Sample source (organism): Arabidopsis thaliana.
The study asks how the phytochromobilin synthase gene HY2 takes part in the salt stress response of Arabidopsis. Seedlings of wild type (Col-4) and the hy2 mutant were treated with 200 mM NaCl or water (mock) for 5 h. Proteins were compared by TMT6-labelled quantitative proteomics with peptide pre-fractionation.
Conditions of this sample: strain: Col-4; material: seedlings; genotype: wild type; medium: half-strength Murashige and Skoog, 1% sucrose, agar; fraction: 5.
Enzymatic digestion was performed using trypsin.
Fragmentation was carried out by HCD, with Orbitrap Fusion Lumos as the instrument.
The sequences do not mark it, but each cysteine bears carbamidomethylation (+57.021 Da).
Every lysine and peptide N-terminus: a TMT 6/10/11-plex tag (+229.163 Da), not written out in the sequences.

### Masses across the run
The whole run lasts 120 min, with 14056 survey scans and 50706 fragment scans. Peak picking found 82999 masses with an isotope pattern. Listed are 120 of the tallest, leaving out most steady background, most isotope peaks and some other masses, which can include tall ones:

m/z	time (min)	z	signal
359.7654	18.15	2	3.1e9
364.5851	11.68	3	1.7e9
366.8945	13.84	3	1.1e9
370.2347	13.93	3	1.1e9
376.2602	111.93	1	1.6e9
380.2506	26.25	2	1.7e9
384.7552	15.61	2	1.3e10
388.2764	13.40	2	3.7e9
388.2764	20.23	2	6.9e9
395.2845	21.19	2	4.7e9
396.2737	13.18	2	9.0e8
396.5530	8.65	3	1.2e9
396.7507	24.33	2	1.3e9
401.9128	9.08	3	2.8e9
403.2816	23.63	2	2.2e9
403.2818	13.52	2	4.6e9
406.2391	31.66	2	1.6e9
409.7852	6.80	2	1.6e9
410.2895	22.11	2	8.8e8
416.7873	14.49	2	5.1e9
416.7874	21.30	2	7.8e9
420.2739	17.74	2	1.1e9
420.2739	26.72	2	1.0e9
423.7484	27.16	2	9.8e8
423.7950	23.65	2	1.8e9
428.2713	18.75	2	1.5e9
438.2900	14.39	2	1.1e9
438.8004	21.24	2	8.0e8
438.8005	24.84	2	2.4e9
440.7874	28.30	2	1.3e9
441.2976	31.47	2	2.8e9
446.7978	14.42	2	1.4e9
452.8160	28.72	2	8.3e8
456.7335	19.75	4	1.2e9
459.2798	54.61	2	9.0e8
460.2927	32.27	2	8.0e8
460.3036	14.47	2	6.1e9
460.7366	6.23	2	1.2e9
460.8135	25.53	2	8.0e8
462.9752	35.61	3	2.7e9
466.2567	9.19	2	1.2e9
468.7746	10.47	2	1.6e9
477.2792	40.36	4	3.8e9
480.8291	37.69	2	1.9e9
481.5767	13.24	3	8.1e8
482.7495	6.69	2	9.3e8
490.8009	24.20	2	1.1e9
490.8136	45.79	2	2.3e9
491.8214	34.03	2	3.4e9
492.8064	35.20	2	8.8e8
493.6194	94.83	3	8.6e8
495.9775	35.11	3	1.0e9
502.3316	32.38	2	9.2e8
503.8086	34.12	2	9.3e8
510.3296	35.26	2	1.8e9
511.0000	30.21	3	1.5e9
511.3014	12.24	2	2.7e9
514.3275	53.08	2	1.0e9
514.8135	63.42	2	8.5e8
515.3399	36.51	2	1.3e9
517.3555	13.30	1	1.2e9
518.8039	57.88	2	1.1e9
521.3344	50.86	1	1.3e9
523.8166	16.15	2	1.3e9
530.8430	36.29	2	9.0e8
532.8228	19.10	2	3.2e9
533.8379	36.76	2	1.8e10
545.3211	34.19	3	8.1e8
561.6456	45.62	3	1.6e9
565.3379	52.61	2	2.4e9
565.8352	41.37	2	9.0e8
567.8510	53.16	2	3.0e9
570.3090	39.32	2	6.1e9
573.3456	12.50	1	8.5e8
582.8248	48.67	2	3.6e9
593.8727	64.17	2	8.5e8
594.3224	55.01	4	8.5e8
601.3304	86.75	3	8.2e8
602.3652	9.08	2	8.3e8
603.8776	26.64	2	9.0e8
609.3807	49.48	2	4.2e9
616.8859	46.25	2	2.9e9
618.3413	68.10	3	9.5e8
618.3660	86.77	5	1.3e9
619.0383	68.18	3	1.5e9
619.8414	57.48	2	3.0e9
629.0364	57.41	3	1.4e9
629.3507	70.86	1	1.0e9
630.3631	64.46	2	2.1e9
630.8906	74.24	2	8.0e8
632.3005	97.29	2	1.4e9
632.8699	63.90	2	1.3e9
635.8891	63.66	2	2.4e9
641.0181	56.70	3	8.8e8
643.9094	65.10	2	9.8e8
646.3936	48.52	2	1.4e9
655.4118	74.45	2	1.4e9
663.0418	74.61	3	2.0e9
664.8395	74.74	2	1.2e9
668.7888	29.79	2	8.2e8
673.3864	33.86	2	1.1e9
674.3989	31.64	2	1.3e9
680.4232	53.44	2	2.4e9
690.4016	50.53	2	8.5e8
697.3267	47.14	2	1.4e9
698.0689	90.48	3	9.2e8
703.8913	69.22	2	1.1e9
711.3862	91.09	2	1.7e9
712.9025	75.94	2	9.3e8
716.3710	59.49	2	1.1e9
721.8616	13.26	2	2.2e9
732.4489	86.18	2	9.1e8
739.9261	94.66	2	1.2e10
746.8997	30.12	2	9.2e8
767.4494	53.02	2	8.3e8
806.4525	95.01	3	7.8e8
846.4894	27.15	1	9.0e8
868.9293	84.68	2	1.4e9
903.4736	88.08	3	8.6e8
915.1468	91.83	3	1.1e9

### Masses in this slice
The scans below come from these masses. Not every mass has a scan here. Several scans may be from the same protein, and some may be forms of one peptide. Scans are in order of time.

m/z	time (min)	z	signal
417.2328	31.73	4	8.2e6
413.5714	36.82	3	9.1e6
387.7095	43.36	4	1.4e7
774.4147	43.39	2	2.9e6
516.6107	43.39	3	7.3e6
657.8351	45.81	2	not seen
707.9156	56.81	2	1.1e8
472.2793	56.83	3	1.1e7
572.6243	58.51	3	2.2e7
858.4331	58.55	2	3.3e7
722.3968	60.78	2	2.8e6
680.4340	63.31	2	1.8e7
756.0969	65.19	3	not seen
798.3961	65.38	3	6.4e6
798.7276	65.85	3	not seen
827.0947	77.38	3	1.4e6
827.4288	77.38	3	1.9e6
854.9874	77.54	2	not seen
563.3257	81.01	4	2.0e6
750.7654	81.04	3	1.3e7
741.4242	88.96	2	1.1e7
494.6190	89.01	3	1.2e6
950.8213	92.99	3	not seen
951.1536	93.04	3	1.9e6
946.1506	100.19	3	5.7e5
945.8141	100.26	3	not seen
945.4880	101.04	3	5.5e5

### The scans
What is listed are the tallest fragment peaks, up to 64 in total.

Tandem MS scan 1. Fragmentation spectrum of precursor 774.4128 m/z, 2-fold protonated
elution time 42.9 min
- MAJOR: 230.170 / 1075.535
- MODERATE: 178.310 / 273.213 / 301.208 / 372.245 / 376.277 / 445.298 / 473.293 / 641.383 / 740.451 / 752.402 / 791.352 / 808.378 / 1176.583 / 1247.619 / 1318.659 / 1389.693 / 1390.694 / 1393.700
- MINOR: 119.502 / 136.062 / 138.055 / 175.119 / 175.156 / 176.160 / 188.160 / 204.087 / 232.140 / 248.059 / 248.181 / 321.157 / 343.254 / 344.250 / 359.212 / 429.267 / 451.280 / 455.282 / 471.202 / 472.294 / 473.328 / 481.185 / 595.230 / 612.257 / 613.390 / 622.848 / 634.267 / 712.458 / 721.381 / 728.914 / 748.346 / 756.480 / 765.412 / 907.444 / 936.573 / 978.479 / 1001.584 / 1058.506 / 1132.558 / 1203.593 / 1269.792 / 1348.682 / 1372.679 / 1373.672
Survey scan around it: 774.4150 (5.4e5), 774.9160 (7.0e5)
Peptide: AATPAVPVGGCYR, probability 0.99
Interpreted peaks: 175.119 y1, 230.170 whole tag, 273.213 a1, 301.208 b1, 321.157 y2-NH3, 344.250 a2, 372.245 b2, 445.298 a3, 455.282 b3-H2O, 471.202 int(PVGGC), 473.293 b3, 481.185 y3-NH3, 595.230 y5-NH3, 612.257 y5, 613.390 a5, 634.267 int(PVGGCY), 641.383 b5, 712.458 a6, 740.451 b6, 765.412 parent-H2O 2+, 791.352 y7-NH3, 808.378 y7, 907.444 y8, 936.573 b8, 978.479 y9, 1058.506 y10-NH3, 1075.535 y10, 1176.583 y11, 1247.619 y12

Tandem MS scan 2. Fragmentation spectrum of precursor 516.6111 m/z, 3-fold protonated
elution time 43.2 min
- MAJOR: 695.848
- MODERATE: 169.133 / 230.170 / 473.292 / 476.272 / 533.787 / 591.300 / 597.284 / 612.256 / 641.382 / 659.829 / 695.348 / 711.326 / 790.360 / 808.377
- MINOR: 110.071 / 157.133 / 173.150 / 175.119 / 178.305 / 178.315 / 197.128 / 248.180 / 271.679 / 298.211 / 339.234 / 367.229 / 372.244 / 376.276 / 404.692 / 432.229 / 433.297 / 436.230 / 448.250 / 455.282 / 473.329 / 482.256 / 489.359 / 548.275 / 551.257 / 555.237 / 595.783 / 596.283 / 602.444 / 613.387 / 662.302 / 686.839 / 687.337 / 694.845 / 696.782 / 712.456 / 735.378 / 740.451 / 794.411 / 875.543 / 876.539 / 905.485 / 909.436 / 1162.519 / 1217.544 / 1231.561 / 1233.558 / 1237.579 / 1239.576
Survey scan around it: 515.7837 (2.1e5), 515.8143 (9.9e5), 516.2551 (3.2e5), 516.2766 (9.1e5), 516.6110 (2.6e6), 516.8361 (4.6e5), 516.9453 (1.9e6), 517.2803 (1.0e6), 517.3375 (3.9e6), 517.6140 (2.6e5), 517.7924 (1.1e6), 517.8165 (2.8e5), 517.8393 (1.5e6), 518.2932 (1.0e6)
The same neutral mass as scan 1, in a different charge state and at about the same time. The peaks in common include scan 1's b2, b3, b5, b6, y1, y5 and y7.
Peptide: AATPAVPVGGCYR, probability 0.99
Interpreted peaks: 175.119 y1, 230.170 whole tag, 372.244 b2, 404.692 y7 2+, 455.282 b3-H2O, 473.292 b3, 555.237 y4, 612.256 y5, 613.387 a5, 641.382 b5, 711.326 y6, 712.456 a6, 740.451 b6, 808.377 y7

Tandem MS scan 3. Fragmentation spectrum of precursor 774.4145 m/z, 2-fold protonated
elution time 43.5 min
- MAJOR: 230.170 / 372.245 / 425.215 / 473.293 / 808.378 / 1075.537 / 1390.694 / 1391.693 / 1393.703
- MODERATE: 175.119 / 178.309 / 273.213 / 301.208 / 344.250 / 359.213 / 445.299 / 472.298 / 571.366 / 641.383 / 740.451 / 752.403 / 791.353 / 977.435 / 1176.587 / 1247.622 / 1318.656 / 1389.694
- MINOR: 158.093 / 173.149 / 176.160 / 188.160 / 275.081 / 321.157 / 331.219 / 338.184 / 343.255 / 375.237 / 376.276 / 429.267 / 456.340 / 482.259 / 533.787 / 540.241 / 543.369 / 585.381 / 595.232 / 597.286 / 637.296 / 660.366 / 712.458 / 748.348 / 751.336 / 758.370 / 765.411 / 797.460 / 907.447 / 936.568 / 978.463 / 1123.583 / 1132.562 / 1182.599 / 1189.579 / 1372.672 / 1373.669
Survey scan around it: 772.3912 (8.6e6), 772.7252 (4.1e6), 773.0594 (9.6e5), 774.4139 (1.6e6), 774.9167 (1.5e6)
Same neutral mass as scan 2, in a different charge state and at about the same time. The peaks in common include that scan's b2, b3, b5, b6, y1 and y7.
Peptide: AATPAVPVGGCYR, probability 0.99
Interpreted peaks: 158.093 y1-NH3, 175.119 y1, 230.170 whole tag, 273.213 a1, 275.081 int(GGC), 301.208 b1, 321.157 y2-NH3, 338.184 y2, 344.250 a2, 372.245 b2, 445.299 a3, 473.293 b3, 595.232 y5-NH3, 641.383 b5, 712.458 a6, 740.451 b6, 765.411 parent-H2O 2+, 791.353 y7-NH3, 808.378 y7, 907.447 y8, 936.568 b8, 1075.537 y10, 1176.587 y11, 1247.622 y12

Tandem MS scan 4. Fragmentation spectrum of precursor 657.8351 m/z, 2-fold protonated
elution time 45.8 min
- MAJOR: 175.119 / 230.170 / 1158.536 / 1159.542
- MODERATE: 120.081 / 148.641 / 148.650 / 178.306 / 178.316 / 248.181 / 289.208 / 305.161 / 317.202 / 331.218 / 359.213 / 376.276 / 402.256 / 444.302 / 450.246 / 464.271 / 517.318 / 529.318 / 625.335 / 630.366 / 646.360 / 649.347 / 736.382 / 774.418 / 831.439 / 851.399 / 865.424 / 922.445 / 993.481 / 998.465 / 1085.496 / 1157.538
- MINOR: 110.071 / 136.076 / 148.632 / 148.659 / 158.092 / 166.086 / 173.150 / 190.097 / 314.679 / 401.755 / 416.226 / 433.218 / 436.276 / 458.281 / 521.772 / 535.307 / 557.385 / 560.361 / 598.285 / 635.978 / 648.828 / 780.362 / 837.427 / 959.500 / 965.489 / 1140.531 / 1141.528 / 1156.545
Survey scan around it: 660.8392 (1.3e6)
Peptide: SFANSEGAFR, probability 0.99
Interpreted peaks: 120.081 imm(F), 158.092 y1-NH3, 175.119 y1, 230.170 whole tag, 289.208 a1, 305.161 y2-NH3, 317.202 b1, 433.218 y4-NH3, 436.276 a2, 450.246 y4, 464.271 b2, 535.307 b3, 648.828 parent-H2O 2+, 649.347 b4, 736.382 b5, 780.362 y7, 837.427 a6, 851.399 y8, 865.424 b6, 922.445 b7, 965.489 a8, 993.481 b8, 998.465 y9

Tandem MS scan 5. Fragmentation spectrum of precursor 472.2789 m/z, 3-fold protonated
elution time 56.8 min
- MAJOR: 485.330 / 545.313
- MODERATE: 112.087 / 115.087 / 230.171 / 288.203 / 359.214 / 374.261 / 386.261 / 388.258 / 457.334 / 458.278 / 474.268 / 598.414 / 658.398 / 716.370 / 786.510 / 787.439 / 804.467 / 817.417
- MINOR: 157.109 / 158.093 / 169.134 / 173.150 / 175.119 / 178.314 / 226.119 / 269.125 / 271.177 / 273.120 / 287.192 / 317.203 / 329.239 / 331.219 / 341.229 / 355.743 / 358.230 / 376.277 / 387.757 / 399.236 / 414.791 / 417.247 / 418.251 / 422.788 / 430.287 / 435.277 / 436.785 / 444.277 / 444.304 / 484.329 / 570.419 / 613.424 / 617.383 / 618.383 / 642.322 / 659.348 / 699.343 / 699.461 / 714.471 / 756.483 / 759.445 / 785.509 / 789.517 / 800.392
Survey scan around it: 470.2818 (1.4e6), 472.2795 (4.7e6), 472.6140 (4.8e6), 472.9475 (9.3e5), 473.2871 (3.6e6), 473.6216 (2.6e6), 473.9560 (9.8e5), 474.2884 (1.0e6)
Peptide: VGVLTGNAGEIR, probability 0.99
Interpreted peaks: 112.087 imm(R-NH3), 157.109 y1-H2O, 158.093 y1-NH3, 175.119 y1, 230.171 whole tag, 271.177 y2-NH3, 273.120 int(TGN), 288.203 y2, 329.239 b1, 386.261 b2, 399.236 y3-H2O, 417.247 y3, 457.334 a3, 474.268 y4, 485.330 b3, 570.419 a4, 598.414 b4, 642.322 y6-NH3, 659.348 y6, 699.343 y7-NH3, 699.461 b5, 716.370 y7, 756.483 b6, 800.392 y8-NH3, 817.417 y8

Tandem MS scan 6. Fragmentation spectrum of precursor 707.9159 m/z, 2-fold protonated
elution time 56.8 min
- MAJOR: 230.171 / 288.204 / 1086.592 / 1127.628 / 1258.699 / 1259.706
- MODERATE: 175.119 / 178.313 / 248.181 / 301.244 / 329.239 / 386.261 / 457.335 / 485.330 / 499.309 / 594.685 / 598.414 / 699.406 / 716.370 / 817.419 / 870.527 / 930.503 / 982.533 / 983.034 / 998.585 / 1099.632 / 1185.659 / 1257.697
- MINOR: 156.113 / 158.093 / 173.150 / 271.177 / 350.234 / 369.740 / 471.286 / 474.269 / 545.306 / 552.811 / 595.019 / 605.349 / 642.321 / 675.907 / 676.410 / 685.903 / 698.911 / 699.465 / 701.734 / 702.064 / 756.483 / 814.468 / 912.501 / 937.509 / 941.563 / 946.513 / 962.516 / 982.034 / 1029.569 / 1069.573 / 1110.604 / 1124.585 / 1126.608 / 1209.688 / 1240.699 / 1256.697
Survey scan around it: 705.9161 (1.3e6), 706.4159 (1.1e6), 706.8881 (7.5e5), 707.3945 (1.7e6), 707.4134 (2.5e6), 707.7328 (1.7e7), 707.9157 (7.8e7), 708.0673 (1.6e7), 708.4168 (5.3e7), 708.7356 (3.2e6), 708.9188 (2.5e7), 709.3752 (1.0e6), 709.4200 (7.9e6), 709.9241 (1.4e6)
The same neutral mass as scan 5, at another charge and at about the same time. Shared peaks include that scan's b4, b5, b6, y1, y2, y4, y7 and y8.
Peptide: VGVLTGNAGEIR, probability 0.99
Interpreted peaks: 158.093 y1-NH3, 175.119 y1, 230.171 whole tag, 271.177 y2-NH3, 288.204 y2, 301.244 a1, 329.239 b1, 386.261 b2, 457.335 a3, 474.269 y4, 485.330 b3, 545.306 y5, 598.414 b4, 642.321 y6-NH3, 698.911 parent-H2O 2+, 699.406 parent-NH3 2+, 699.465 b5, 716.370 y7, 756.483 b6, 817.419 y8, 870.527 b7, 930.503 y9, 941.563 b8, 998.585 b9, 1029.569 y10, 1069.573 y11-NH3, 1086.592 y11, 1099.632 a10, 1110.604 b10-NH3, 1127.628 b10

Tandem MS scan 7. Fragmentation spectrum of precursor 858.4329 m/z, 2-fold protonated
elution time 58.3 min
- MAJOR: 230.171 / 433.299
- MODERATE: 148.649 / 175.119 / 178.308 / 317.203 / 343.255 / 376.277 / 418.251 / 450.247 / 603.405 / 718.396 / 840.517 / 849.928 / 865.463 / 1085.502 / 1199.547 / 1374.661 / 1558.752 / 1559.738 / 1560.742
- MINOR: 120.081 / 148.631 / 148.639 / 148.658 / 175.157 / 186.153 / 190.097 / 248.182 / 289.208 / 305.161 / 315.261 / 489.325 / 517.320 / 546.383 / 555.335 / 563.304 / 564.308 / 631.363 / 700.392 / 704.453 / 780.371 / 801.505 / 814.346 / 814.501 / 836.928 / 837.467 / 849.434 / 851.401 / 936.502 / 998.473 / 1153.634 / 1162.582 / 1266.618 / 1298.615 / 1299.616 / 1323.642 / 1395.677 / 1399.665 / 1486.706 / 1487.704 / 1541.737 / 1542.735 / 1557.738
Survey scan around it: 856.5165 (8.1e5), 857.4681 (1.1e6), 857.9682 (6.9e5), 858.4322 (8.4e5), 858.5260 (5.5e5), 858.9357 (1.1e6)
Compared with scan 4, the neutral mass is about 401.20 Da heavier. Shared peaks include scan 4's b1, y1, y4, y7, y8 and y9. Shifted by that mass: scan 4's b2 to 865.463 (b6 here), b3 to 936.502 (b7 here), b6 to 1266.618 (b10 here), b7 to 1323.642 (b11 here).
Peptide: STVNSFANSEGAFR, probability 0.99
Interpreted peaks: 120.081 imm(F), 175.119 y1, 230.171 whole tag, 289.208 a1, 305.161 y2-NH3, 317.203 b1, 418.251 b2, 450.247 y4, 489.325 a3, 517.320 b3, 631.363 b4, 700.392 b5-H2O, 718.396 b5, 780.371 y7, 837.467 a6, 849.434 parent-H2O 2+, 849.928 parent-NH3 2+, 851.401 y8, 865.463 b6, 936.502 b7, 998.473 y9, 1085.502 y10, 1199.547 y11, 1266.618 b10, 1298.615 y12, 1299.616 y12 M+1, 1323.642 b11, 1399.665 y13, 1541.737 b13, 1542.735 b13 M+1

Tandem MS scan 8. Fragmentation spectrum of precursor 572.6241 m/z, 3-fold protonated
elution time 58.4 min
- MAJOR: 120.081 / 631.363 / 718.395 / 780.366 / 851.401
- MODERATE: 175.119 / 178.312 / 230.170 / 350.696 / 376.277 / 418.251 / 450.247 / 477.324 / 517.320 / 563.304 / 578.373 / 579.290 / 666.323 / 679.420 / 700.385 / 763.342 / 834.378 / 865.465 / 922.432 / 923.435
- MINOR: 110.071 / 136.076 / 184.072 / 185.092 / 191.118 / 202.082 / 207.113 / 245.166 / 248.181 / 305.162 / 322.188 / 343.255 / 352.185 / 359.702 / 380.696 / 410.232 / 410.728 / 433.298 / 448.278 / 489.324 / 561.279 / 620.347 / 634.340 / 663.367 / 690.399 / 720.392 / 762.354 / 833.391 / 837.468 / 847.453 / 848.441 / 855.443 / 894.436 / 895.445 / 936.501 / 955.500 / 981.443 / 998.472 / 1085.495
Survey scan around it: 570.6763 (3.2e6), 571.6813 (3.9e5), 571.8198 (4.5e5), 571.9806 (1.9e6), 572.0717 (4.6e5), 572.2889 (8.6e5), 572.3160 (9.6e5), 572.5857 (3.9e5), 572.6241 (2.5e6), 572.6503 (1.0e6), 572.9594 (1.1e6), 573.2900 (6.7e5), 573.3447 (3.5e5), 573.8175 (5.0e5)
The same neutral mass as scan 7, at another charge and at about the same time. Recurring here: scan 7's b6, b7, y1, y4, y7, y8, y9 and y10.
Peptide: STVNSFANSEGAFR, probability 0.99
Interpreted peaks: 120.081 imm(F), 175.119 y1, 184.072 int(NS-H2O), 202.082 int(NS), 230.170 whole tag, 305.162 y2-NH3, 322.188 y2, 418.251 b2, 450.247 y4, 489.324 a3, 517.320 b3, 561.279 y5-H2O, 579.290 y5, 631.363 b4, 666.323 y6, 690.399 a5, 700.385 b5-H2O, 718.395 b5, 762.354 y7-H2O, 763.342 y7-NH3, 780.366 y7, 833.391 y8-H2O, 834.378 y8-NH3, 837.468 a6, 847.453 b6-H2O, 848.441 b6-NH3, 851.401 y8, 865.465 b6, 936.501 b7, 981.443 y9-NH3, 998.472 y9, 1085.495 y10

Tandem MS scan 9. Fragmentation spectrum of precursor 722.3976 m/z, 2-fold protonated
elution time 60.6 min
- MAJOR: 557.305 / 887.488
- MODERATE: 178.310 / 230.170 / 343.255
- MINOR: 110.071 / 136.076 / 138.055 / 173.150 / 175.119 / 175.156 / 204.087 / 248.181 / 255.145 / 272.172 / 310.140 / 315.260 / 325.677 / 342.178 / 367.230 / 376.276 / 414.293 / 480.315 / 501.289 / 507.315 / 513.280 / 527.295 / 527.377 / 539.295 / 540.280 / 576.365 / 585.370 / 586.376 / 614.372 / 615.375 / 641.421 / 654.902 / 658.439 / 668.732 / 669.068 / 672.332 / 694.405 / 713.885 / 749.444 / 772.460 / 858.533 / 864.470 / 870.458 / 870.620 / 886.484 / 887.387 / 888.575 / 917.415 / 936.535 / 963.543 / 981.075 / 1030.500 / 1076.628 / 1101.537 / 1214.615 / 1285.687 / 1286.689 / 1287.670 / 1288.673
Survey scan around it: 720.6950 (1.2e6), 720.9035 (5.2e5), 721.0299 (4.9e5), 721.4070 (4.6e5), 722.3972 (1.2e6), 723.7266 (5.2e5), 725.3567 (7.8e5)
Peptide: IAINMDPTSPR, probability 0.99
Interpreted peaks: 175.119 y1, 230.170 whole tag, 255.145 y2-NH3, 272.172 y2, 315.260 a1, 342.178 y3-NH3, 343.255 b1, 414.293 b2, 527.377 b3, 539.295 y5-H2O, 540.280 y5-NH3, 557.305 y5, 641.421 b4, 672.332 y6, 713.885 parent-NH3 2+, 772.460 b5, 870.458 b6-NH3, 887.488 b6, 917.415 y8, 1030.500 y9, 1101.537 y10

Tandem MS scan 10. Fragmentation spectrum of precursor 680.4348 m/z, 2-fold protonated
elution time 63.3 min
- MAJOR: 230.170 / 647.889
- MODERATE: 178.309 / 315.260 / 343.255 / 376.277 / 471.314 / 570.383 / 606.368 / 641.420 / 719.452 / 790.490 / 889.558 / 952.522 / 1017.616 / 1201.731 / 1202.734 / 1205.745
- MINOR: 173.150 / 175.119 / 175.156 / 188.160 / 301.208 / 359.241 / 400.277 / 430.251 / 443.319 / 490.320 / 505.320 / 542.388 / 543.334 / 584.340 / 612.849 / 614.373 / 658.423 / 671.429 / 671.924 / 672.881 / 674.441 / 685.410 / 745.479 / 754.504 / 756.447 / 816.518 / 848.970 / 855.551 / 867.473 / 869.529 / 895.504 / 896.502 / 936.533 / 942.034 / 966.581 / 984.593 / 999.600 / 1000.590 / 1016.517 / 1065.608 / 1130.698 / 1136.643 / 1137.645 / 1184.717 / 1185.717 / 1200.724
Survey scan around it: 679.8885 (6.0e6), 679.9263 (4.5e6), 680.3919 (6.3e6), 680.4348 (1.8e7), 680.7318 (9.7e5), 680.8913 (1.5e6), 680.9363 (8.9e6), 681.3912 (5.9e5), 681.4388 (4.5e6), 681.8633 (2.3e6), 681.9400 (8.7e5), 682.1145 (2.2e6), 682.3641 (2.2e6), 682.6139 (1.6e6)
Peptide: IQVALTEK, probability 0.99
Interpreted peaks: 230.170 whole tag, 315.260 a1, 343.255 b1, 376.277 y1, 443.319 a2, 471.314 b2, 505.320 y2, 542.388 a3, 570.383 b3, 606.368 y3, 641.420 b4, 671.429 parent-H2O 2+, 671.924 parent-NH3 2+, 719.452 y4, 754.504 b5, 790.490 y5, 855.551 b6, 889.558 y6, 966.581 b7-H2O, 984.593 b7, 999.600 y7-H2O, 1000.590 y7-NH3, 1017.616 y7
Another precursor seems to contribute: AEIAAALNK/2 at m/z 679.92, with 430.251 b2, 490.320 y2, 543.334 b3, 614.373 b4, 674.441 y4, 685.410 b5, 745.479 y5, 756.447 b6, 816.518 y6, 869.529 b7

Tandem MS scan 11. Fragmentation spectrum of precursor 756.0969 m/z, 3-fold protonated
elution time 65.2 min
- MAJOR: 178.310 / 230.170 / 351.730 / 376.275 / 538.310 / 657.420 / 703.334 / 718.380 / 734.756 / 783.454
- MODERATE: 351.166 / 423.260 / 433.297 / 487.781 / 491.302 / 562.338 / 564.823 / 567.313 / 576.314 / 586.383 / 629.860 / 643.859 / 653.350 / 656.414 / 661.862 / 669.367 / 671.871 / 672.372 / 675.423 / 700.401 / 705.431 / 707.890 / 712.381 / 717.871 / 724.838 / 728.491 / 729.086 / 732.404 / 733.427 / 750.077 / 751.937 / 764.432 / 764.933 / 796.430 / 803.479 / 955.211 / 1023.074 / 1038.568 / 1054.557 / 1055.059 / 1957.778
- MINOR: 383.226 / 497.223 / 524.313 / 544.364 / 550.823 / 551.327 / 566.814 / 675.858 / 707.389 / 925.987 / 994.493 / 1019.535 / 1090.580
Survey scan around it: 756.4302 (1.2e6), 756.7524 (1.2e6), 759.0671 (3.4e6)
Peptide: FKPEDM[+15.9949]QLQIEGK, probability 0.99
Interpreted peaks: 230.170 whole tag, 376.275 y1, 433.297 y2, 538.310 b5 2+, 562.338 y3, 657.420 y4-H2O, 675.423 y4, 675.858 b7 2+, 732.404 b8 2+, 796.430 b9 2+, 803.479 y5

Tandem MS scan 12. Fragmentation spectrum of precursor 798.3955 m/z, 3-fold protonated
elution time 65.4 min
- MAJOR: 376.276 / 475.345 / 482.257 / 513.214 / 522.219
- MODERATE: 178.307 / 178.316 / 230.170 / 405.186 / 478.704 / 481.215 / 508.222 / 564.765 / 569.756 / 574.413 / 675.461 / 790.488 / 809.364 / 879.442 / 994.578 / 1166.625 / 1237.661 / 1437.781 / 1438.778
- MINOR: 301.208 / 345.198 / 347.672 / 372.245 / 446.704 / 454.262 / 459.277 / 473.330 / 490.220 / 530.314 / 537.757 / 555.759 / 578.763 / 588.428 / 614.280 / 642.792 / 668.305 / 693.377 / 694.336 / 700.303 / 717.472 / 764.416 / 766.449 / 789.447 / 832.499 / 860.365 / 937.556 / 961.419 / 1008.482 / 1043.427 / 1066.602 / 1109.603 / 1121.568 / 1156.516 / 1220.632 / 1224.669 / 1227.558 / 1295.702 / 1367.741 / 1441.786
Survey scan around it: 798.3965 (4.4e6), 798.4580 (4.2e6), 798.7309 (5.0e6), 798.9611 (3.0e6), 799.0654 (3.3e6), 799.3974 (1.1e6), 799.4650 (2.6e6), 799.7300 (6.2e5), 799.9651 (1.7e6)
Peptide: DHPDDM[+15.9949]SLAGDGFDTVVK, probability 0.99
Interpreted peaks: 230.170 whole tag, 345.198 b1, 347.672 b4 2+, 376.276 y1, 405.186 b5 2+, 454.262 a2, 475.345 y2, 478.704 b6 2+, 482.257 b2, 513.214 b7-H2O 2+, 522.219 b7 2+, 569.756 b8-H2O 2+, 574.413 y3, 578.763 b8 2+, 614.280 b9 2+, 642.792 b10 2+, 675.461 y4, 694.336 b4, 700.303 b11 2+, 790.488 y5, 809.364 b5, 937.556 y6, 994.578 y7, 1043.427 b7, 1109.603 y8, 1156.516 b8, 1166.625 y9, 1220.632 y10-NH3, 1227.558 b9, 1237.661 y10, 1437.781 y12
Another precursor seems to contribute: AASAYADELVK/2 at m/z 798.46, with 372.245 b2, 459.277 b3, 530.314 b4, 588.428 y3, 693.377 b5, 717.472 y4, 764.416 b6, 832.499 y5, 879.442 b7, 1008.482 b8, 1066.602 y7, 1121.568 b9, 1224.669 y9, 1295.702 y10

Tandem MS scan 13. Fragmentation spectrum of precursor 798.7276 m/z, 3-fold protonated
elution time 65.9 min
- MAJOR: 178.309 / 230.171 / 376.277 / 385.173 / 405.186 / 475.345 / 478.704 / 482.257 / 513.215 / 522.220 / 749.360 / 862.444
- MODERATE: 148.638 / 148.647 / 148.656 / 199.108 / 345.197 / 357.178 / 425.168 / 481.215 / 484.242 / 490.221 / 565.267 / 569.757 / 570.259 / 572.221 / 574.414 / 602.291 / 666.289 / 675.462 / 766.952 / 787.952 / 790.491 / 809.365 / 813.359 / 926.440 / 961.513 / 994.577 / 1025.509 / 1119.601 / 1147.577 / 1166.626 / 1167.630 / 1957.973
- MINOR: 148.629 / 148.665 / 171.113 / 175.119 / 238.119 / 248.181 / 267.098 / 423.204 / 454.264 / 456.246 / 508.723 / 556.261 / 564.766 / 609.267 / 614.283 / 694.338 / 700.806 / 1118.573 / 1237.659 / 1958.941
Peptide: DHPDDM[+15.9949]SLAGDGFDTVVK isolated at M+1, probability 0.99
Interpreted peaks: 230.171 whole tag, 345.197 b1, 357.178 int(LAGD), 376.277 y1, 405.186 b5 2+, 454.264 a2, 475.345 y2, 478.704 b6 2+, 482.257 b2, 513.215 b7-H2O 2+, 522.220 b7 2+, 569.757 b8-H2O 2+, 570.259 b8-H2O 2+ M+1, 574.414 y3, 614.283 b9 2+, 675.462 y4, 694.338 b4, 790.491 y5, 809.365 b5, 994.577 y7, 1166.626 y9, 1167.630 y9 M+1, 1237.659 y10

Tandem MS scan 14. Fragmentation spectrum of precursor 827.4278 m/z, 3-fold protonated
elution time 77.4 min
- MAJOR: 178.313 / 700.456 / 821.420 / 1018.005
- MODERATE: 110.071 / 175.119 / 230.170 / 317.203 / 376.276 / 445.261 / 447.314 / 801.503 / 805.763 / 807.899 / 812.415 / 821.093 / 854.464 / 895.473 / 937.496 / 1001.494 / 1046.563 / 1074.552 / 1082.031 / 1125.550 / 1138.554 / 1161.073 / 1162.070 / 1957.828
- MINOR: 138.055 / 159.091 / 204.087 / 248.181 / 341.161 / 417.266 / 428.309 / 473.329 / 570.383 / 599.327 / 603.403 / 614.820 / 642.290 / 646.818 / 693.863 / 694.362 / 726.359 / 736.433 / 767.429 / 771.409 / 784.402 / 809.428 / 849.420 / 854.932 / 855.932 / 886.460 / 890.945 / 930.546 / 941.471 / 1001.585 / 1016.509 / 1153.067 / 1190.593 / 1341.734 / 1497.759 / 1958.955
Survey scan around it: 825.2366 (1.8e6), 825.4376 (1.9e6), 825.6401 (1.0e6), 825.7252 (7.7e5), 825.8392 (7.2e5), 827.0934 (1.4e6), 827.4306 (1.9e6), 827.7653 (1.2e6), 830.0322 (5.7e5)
Peptide: GIGFYSM[+15.9949]HPGWAETPGVAK isolated at M+1, probability 0.90
Interpreted peaks: 110.071 imm(H), 159.091 imm(W), 230.170 whole tag, 341.161 int(PGW), 376.276 y1, 447.314 y2, 603.403 y4, 642.290 int(PGWAET), 646.818 b10 2+, 700.456 y5, 767.429 b5, 801.503 y6, 805.763 parent-CH4SO 3+, 821.093 parent-H2O 3+, 821.420 parent-NH3 3+, 854.464 b6, 930.546 y7, 937.496 b7-CH4SO, 1001.494 b7, 1001.585 y8, 1074.552 b8-CH4SO, 1138.554 b8, 1341.734 y11

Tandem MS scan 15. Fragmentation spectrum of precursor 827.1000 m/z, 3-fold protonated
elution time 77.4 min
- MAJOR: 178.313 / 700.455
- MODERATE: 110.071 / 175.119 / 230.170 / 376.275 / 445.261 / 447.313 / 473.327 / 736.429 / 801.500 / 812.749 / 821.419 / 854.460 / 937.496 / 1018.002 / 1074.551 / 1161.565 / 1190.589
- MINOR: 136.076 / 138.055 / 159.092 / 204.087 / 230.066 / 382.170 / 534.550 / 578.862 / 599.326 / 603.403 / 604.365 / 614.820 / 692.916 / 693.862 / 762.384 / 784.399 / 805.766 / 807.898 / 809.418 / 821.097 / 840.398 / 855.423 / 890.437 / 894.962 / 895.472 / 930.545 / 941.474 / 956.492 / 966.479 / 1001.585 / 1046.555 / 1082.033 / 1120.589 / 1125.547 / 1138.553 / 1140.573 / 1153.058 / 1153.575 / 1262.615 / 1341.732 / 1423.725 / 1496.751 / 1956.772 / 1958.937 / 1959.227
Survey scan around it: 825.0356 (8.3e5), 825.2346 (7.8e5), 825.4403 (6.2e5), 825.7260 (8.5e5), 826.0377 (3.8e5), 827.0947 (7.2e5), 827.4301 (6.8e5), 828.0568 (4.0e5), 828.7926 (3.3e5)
Peptide: GIGFYSM[+15.9949]HPGWAETPGVAK, probability 0.99
Interpreted peaks: 110.071 imm(H), 136.076 imm(Y), 159.092 imm(W), 230.170 whole tag, 376.275 y1, 447.313 y2, 603.403 y4, 604.365 b4, 700.455 y5, 801.500 y6, 805.766 parent-CH4SO 3+, 821.097 parent-H2O 3+, 821.419 parent-NH3 3+, 854.460 b6, 930.545 y7, 937.496 b7-CH4SO, 1001.585 y8, 1074.551 b8-CH4SO, 1138.553 b8, 1341.732 y11

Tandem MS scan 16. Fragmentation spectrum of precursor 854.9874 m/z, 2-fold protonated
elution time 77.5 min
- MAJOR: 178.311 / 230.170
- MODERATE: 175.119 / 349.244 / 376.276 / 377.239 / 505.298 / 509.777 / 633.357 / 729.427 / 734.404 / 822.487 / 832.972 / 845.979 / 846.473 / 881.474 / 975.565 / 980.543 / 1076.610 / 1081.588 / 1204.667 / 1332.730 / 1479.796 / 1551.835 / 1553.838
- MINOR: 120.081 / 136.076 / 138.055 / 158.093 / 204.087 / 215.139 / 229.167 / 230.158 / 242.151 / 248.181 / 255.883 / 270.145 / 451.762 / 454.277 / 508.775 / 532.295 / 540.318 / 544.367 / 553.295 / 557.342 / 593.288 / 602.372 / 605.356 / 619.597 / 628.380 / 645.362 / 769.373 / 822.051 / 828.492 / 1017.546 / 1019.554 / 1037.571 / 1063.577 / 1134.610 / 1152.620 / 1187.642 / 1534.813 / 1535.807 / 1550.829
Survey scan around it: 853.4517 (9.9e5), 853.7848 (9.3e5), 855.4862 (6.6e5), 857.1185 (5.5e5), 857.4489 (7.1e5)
Peptide: FQQTFVTAPATLR, probability 0.99
Interpreted peaks: 120.081 imm(F), 158.093 y1-NH3, 175.119 y1, 215.139 int(TL), 230.170 whole tag, 270.145 int(TAP), 349.244 a1, 377.239 b1, 505.298 b2, 540.318 y5-NH3, 557.342 y5, 605.356 a3, 628.380 y6, 633.357 b3, 729.427 y7, 734.404 b4, 828.492 y8, 845.979 parent-H2O 2+, 846.473 parent-NH3 2+, 881.474 b5, 975.565 y9, 980.543 b6, 1063.577 b7-H2O, 1076.610 y10, 1081.588 b7, 1134.610 b8-H2O, 1152.620 b8, 1187.642 y11-NH3, 1204.667 y11, 1332.730 y12

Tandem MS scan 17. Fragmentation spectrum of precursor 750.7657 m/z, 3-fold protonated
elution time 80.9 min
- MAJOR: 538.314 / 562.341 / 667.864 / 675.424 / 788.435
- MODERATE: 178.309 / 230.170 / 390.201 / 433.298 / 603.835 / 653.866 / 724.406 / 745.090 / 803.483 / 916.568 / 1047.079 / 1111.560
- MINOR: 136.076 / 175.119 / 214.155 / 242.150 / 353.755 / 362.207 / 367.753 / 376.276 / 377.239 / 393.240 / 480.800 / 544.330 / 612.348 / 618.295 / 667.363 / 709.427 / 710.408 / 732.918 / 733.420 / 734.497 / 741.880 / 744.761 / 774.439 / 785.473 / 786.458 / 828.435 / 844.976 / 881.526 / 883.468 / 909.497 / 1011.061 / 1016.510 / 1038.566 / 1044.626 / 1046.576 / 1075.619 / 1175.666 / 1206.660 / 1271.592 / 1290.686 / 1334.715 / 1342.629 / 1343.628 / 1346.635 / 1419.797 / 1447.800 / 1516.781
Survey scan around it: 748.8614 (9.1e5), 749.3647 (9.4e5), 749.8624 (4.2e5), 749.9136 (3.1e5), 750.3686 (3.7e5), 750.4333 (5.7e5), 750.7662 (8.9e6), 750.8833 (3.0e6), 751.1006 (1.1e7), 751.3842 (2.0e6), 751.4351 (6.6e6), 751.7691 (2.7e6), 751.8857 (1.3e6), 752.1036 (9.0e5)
Against scan 11, the neutral mass is about 15.99 Da lighter. Recurring here: that scan's b5 2+, y1, y2, y3, y4 and y5. Shifted by that mass, divided by the ion's charge: that scan's b7 2+ to 667.864, b8 2+ to 724.406, b9 2+ to 788.435.
Peptide: FKPEDMQLQIEGK, probability 0.99
Interpreted peaks: 214.155 int(QL-CO), 230.170 whole tag, 242.150 int(QL), 367.753 b2 2+, 376.276 y1, 377.239 b1, 393.240 y5-H2O 2+, 433.298 y2, 480.800 b4 2+, 538.314 b5 2+, 544.330 y3-H2O, 562.341 y3, 603.835 b6 2+, 667.864 b7 2+, 675.424 y4, 724.406 b8 2+, 734.497 b2, 744.761 parent-H2O 3+, 745.090 parent-NH3 3+, 785.473 y5-H2O, 786.458 y5-NH3, 788.435 b9 2+, 803.483 y5, 844.976 b10 2+, 909.497 b11 2+, 916.568 y6, 1044.626 y7, 1075.619 b5, 1175.666 y8, 1206.660 b6, 1290.686 y9, 1334.715 b7, 1447.800 b8, 1516.781 y11
Another precursor seems to contribute: CPMPISTYFR/2 at m/z 750.88, with 175.119 y1, 618.295 b3, 828.435 b5, 883.468 y7, 1016.510 b7, 1111.560 y9

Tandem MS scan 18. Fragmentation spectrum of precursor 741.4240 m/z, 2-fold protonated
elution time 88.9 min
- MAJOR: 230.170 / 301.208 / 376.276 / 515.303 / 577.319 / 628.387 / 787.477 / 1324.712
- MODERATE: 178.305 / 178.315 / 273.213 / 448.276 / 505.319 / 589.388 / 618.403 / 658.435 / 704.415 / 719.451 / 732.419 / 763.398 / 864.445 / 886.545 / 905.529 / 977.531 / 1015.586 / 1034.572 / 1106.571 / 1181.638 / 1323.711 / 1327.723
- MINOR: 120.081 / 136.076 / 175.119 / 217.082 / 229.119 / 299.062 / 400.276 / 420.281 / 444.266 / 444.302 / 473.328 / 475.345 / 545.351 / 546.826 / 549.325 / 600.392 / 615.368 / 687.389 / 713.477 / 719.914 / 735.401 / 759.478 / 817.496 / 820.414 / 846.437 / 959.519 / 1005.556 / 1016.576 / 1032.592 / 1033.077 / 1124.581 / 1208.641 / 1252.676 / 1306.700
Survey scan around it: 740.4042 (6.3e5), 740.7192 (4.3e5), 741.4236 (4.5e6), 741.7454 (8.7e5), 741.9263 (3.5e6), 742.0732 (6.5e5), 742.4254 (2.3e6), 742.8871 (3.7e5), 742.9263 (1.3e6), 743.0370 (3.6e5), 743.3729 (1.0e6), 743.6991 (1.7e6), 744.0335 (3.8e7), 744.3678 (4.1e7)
Peptide: AFEWTLEK, probability 0.99
Interpreted peaks: 120.081 imm(F), 230.170 whole tag, 273.213 a1, 301.208 b1, 376.276 y1, 420.281 a2, 444.266 y5-H2O 2+, 448.276 b2, 505.319 y2, 549.325 a3, 577.319 b3, 600.392 y3-H2O, 618.403 y3, 719.451 y4, 732.419 parent-H2O 2+, 735.401 a4, 763.398 b4, 846.437 b5-H2O, 864.445 b5, 905.529 y5, 959.519 b6-H2O, 977.531 b6, 1034.572 y6, 1106.571 b7, 1181.638 y7

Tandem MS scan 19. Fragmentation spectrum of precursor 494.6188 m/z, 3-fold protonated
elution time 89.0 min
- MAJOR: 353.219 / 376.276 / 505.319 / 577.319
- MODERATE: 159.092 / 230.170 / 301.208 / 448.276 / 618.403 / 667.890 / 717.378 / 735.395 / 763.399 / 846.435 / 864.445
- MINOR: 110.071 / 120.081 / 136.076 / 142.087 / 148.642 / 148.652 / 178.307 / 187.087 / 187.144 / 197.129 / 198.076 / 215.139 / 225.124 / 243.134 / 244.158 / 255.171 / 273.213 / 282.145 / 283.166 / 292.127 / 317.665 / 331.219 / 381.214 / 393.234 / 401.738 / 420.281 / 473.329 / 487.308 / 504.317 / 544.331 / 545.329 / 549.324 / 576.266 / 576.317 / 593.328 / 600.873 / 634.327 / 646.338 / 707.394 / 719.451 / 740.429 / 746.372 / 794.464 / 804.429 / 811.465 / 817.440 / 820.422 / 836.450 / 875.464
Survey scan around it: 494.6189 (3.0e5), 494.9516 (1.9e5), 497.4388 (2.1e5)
The same neutral mass as scan 18, in a different charge state and at about the same time. Shared peaks include scan 18's b2, b3, b4, b5, y1, y2, y3 and y4.
Peptide: AFEWTLEK, probability 0.99
Interpreted peaks: 120.081 imm(F), 159.092 imm(W), 187.144 int(TL-CO), 197.129 int(TL-H2O), 215.139 int(TL), 225.124 int(LE-H2O), 230.170 whole tag, 243.134 int(LE), 244.158 y2-H2O 2+, 273.213 a1, 301.208 b1, 376.276 y1, 420.281 a2, 448.276 b2, 487.308 y2-H2O, 505.319 y2, 549.324 a3, 577.319 b3, 618.403 y3, 719.451 y4, 763.399 b4, 836.450 a5, 846.435 b5-H2O, 864.445 b5

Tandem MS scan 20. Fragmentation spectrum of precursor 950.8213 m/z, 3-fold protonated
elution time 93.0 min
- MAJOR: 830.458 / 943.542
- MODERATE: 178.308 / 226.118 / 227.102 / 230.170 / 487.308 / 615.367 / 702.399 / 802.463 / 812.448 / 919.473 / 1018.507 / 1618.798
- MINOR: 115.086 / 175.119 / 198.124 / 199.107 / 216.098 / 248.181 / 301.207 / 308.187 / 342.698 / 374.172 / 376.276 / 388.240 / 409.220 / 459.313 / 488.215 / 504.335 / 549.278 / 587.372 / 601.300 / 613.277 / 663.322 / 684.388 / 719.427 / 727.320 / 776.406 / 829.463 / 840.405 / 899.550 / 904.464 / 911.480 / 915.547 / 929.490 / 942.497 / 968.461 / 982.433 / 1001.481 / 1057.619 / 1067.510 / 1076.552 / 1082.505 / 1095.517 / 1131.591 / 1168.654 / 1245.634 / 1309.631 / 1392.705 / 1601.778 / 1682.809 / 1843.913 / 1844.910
Peptide: ASVQSQLPQPEFNLNQLNGM[+15.9949]FSR, probability 0.99
Interpreted peaks: 175.119 y1, 198.124 int(PQ-CO), 199.107 int(PE-CO), 216.098 int(QS), 226.118 int(PQ), 227.102 int(PE), 230.170 whole tag, 301.207 b1, 374.172 int(PEF), 388.240 b2, 409.220 y3, 459.313 a3, 487.308 b3, 488.215 int(PEFN), 549.278 y5-CH4SO, 587.372 a4, 601.300 int(PEFNL), 613.277 y5, 615.367 b4, 663.322 y6-CH4SO, 684.388 b5-H2O, 702.399 b5, 727.320 y6, 776.406 y7-CH4SO, 802.463 a6, 812.448 b6-H2O, 830.458 b6, 840.405 y7, 904.464 y8-CH4SO, 915.547 a7, 929.490 parent-CH4SO 3+, 943.542 b7, 968.461 y8, 1018.507 y9-CH4SO, 1082.505 y9, 1131.591 y10-CH4SO, 1168.654 b9, 1245.634 y11-CH4SO, 1309.631 y11, 1392.705 y12-CH4SO, 1618.798 y14-CH4SO, 1682.809 y14, 1843.913 y16-CH4SO, 1844.910 y16-CH4SO M+1

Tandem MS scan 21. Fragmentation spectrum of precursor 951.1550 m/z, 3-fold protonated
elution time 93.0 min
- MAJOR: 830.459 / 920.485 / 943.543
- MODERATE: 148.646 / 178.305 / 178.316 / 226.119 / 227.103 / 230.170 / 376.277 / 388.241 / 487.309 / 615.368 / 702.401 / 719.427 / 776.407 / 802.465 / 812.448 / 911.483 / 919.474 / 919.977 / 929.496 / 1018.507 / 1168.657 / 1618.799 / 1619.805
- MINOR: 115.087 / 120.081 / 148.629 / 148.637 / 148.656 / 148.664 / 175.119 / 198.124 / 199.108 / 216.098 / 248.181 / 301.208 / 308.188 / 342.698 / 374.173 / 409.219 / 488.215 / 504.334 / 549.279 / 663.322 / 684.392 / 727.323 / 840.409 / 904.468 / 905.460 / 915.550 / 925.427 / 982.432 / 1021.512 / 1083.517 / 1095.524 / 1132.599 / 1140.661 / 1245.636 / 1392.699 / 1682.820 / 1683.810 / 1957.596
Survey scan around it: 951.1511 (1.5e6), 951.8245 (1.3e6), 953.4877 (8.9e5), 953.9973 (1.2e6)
Peptide: ASVQSQLPQPEFNLNQLNGM[+15.9949]FSR isolated at M+1, probability 0.98
Interpreted peaks: 120.081 imm(F), 175.119 y1, 230.170 whole tag, 301.208 b1, 374.173 int(PEF), 388.241 b2, 409.219 y3, 487.309 b3, 488.215 int(PEFN), 549.279 y5-CH4SO, 615.368 b4, 663.322 y6-CH4SO, 684.392 b5-H2O, 702.401 b5, 727.323 y6, 776.407 y7-CH4SO, 802.465 a6, 812.448 b6-H2O, 830.459 b6, 840.409 y7, 904.468 y8-CH4SO, 915.550 a7, 943.543 b7, 1018.507 y9-CH4SO, 1140.661 a9, 1168.657 b9, 1245.636 y11-CH4SO, 1392.699 y12-CH4SO, 1618.799 y14-CH4SO, 1619.805 y14-CH4SO M+1

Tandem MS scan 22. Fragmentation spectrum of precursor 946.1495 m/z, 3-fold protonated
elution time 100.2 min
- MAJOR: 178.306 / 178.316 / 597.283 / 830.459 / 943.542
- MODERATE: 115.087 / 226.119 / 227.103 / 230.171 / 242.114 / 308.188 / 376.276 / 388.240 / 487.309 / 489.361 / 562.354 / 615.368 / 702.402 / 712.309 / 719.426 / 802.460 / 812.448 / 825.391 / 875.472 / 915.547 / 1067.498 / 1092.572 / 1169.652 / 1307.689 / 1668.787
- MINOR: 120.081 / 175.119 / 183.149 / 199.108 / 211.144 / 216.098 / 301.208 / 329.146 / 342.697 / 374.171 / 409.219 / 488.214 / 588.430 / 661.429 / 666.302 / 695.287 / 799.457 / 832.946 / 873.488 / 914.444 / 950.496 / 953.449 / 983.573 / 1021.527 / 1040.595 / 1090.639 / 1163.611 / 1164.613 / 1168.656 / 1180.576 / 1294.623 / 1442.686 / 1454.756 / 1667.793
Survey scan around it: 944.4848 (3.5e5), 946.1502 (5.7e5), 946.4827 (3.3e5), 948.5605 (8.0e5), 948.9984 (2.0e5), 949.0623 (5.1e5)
Peptide: ASVQSQLPQPEFNLNQLN[+0.9840]GMFSR isolated at M+1, probability 0.90
Interpreted peaks: 120.081 imm(F), 175.119 y1, 183.149 int(LP-CO), 199.108 int(PE-CO), 211.144 int(LP), 216.098 int(QS), 226.119 int(PQ), 227.103 int(PE), 230.171 whole tag, 301.208 b1, 374.171 int(PEF), 388.240 b2, 409.219 y3, 487.309 b3, 488.214 int(PEFN), 597.283 y5, 615.368 b4, 695.287 y6-NH3, 702.402 b5, 712.309 y6, 802.460 a6, 812.448 b6-H2O, 825.391 y7, 830.459 b6, 915.547 a7, 943.542 b7, 953.449 y8, 1040.595 b8, 1067.498 y9, 1168.656 b9, 1169.652 b9 M+1, 1180.576 y10, 1294.623 y11, 1667.793 y14, 1668.787 y14 M+1

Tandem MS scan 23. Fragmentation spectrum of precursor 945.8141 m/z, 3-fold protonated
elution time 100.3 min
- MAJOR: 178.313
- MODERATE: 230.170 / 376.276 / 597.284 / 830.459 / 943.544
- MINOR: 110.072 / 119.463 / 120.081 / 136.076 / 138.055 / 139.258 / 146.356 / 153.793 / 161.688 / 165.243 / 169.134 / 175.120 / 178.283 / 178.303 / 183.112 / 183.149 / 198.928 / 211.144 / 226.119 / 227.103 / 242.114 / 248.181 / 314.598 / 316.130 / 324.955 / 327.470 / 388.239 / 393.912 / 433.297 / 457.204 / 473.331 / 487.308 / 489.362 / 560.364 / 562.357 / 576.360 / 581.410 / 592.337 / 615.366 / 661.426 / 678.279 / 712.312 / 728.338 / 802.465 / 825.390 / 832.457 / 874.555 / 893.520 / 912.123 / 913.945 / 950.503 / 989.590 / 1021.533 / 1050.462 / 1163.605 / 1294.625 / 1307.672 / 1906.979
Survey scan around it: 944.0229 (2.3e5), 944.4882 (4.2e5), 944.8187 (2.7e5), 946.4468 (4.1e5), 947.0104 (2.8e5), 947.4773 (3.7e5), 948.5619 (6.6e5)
Relative to scan 20, this peptide measures about 15.02 Da lighter. Shared peaks include scan 20's b2, b3, b4, b6, b7 and y1. Shifted by that mass: that scan's y6 to 712.312, y7 to 825.390, y11 to 1294.625.
Peptide: ASVQSQLPQPEFNLNQLN[+0.9840]GMFSR, probability 0.90
Interpreted peaks: 120.081 imm(F), 175.120 y1, 230.170 whole tag, 388.239 b2, 487.308 b3, 597.284 y5, 615.366 b4, 712.312 y6, 802.465 a6, 825.390 y7, 830.459 b6, 943.544 b7, 1050.462 y9-NH3, 1294.625 y11

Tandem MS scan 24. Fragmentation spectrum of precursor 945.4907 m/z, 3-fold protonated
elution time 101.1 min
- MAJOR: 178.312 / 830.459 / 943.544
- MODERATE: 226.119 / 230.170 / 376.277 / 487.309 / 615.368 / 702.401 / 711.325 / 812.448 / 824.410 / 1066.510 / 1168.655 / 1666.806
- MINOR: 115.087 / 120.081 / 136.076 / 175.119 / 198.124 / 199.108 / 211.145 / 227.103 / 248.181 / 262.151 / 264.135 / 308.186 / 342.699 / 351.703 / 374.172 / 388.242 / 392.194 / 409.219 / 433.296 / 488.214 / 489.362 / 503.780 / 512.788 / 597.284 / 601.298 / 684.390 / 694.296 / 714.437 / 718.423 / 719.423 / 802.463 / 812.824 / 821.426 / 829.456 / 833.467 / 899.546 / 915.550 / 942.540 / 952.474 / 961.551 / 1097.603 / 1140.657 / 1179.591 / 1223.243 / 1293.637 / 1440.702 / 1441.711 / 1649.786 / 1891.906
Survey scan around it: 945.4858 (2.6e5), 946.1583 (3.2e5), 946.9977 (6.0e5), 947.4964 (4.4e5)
Compared with scan 23, this peptide measures about 0.97 Da lighter. Shared peaks include that scan's b2, b3, b4, b6, b7, y1 and y5. Shifted by that mass: scan 23's y6 to 711.325, y7 to 824.410, y11 to 1293.637.
Peptide: ASVQSQLPQPEFNLNQLNGMFSR, probability 0.99
Interpreted peaks: 120.081 imm(F), 175.119 y1, 198.124 int(PQ-CO), 199.108 int(PE-CO), 211.145 int(LP), 226.119 int(PQ), 227.103 int(PE), 230.170 whole tag, 262.151 y2, 374.172 int(PEF), 388.242 b2, 392.194 y3-NH3, 409.219 y3, 487.309 b3, 488.214 int(PEFN), 597.284 y5, 601.298 int(PEFNL), 615.368 b4, 684.390 b5-H2O, 694.296 y6-NH3, 702.401 b5, 711.325 y6, 802.463 a6, 812.448 b6-H2O, 824.410 y7, 830.459 b6, 915.550 a7, 943.544 b7, 952.474 y8, 1066.510 y9, 1140.657 a9, 1168.655 b9, 1179.591 y10, 1293.637 y11, 1440.702 y12, 1441.711 y12 M+1, 1649.786 y14-NH3, 1666.806 y14, 1891.906 y16

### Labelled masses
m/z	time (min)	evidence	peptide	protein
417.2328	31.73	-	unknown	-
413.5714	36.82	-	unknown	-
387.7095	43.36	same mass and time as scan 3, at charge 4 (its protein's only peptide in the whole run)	AATPAVPVGGCYR	APL3 (or a close relative) (rests on one peptide)
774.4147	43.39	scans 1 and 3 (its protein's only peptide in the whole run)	AATPAVPVGGCYR	APL3 (or a close relative) (rests on one peptide)
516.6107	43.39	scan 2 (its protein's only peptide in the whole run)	AATPAVPVGGCYR	APL3 (or a close relative) (rests on one peptide)
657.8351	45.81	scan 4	SFANSEGAFR	PER45
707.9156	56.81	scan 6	VGVLTGNAGEIR	PER45
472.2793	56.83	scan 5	VGVLTGNAGEIR	PER45
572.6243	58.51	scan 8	STVNSFANSEGAFR	PER45
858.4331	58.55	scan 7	STVNSFANSEGAFR	PER45
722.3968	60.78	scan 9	IAINMDPTSPR	PER45
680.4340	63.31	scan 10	IQVALTEK	NAD(P)-binding Rossmann-fold superfamily protein (Q9SZ91)
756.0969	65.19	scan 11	FKPEDM[+15.9949]QLQIEGK	NAD(P)-binding Rossmann-fold superfamily protein (Q9SZ91)
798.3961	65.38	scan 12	DHPDDM[+15.9949]SLAGDGFDTVVK	PER45
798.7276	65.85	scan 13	DHPDDM[+15.9949]SLAGDGFDTVVK isolated at M+1	PER45
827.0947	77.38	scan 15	GIGFYSM[+15.9949]HPGWAETPGVAK	NAD(P)-binding Rossmann-fold superfamily protein (Q9SZ91)
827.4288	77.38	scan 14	GIGFYSM[+15.9949]HPGWAETPGVAK isolated at M+1	NAD(P)-binding Rossmann-fold superfamily protein (Q9SZ91)
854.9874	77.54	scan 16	FQQTFVTAPATLR	PER45 (or a close relative)
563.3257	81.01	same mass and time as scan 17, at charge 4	FKPEDMQLQIEGK	NAD(P)-binding Rossmann-fold superfamily protein (Q9SZ91)
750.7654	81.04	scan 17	FKPEDMQLQIEGK	NAD(P)-binding Rossmann-fold superfamily protein (Q9SZ91)
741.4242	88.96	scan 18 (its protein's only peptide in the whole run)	AFEWTLEK	At3g01520 (rests on one peptide)
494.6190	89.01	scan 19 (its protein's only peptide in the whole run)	AFEWTLEK	At3g01520 (rests on one peptide)
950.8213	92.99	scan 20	ASVQSQLPQPEFNLNQLNGM[+15.9949]FSR	PER45
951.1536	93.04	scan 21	ASVQSQLPQPEFNLNQLNGM[+15.9949]FSR isolated at M+1	PER45
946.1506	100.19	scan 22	ASVQSQLPQPEFNLNQLN[+0.9840]GMFSR isolated at M+1	PER45
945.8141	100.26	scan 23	ASVQSQLPQPEFNLNQLN[+0.9840]GMFSR	PER45
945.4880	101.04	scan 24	ASVQSQLPQPEFNLNQLNGMFSR	PER45

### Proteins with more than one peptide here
- Scans 4, 5, 6, 7, 8, 9, 12, 13, 16, 20, 21, 22, 23 and 24: 7 peptides of Peroxidase 45 (PER45, Q96522). These scans cover residues 51-63, 87-104, 156-178, 240-250, 281-294 and 307-318 of its 325 residues. 1 of the peptides could also come from a close relative.
- Scans 10, 11, 14, 15 and 17: 3 peptides of NAD(P)-binding Rossmann-fold superfamily protein (At4g09750, Q9SZ91). These scans cover residues 32-44, 211-218 and 227-245 of its 322 residues.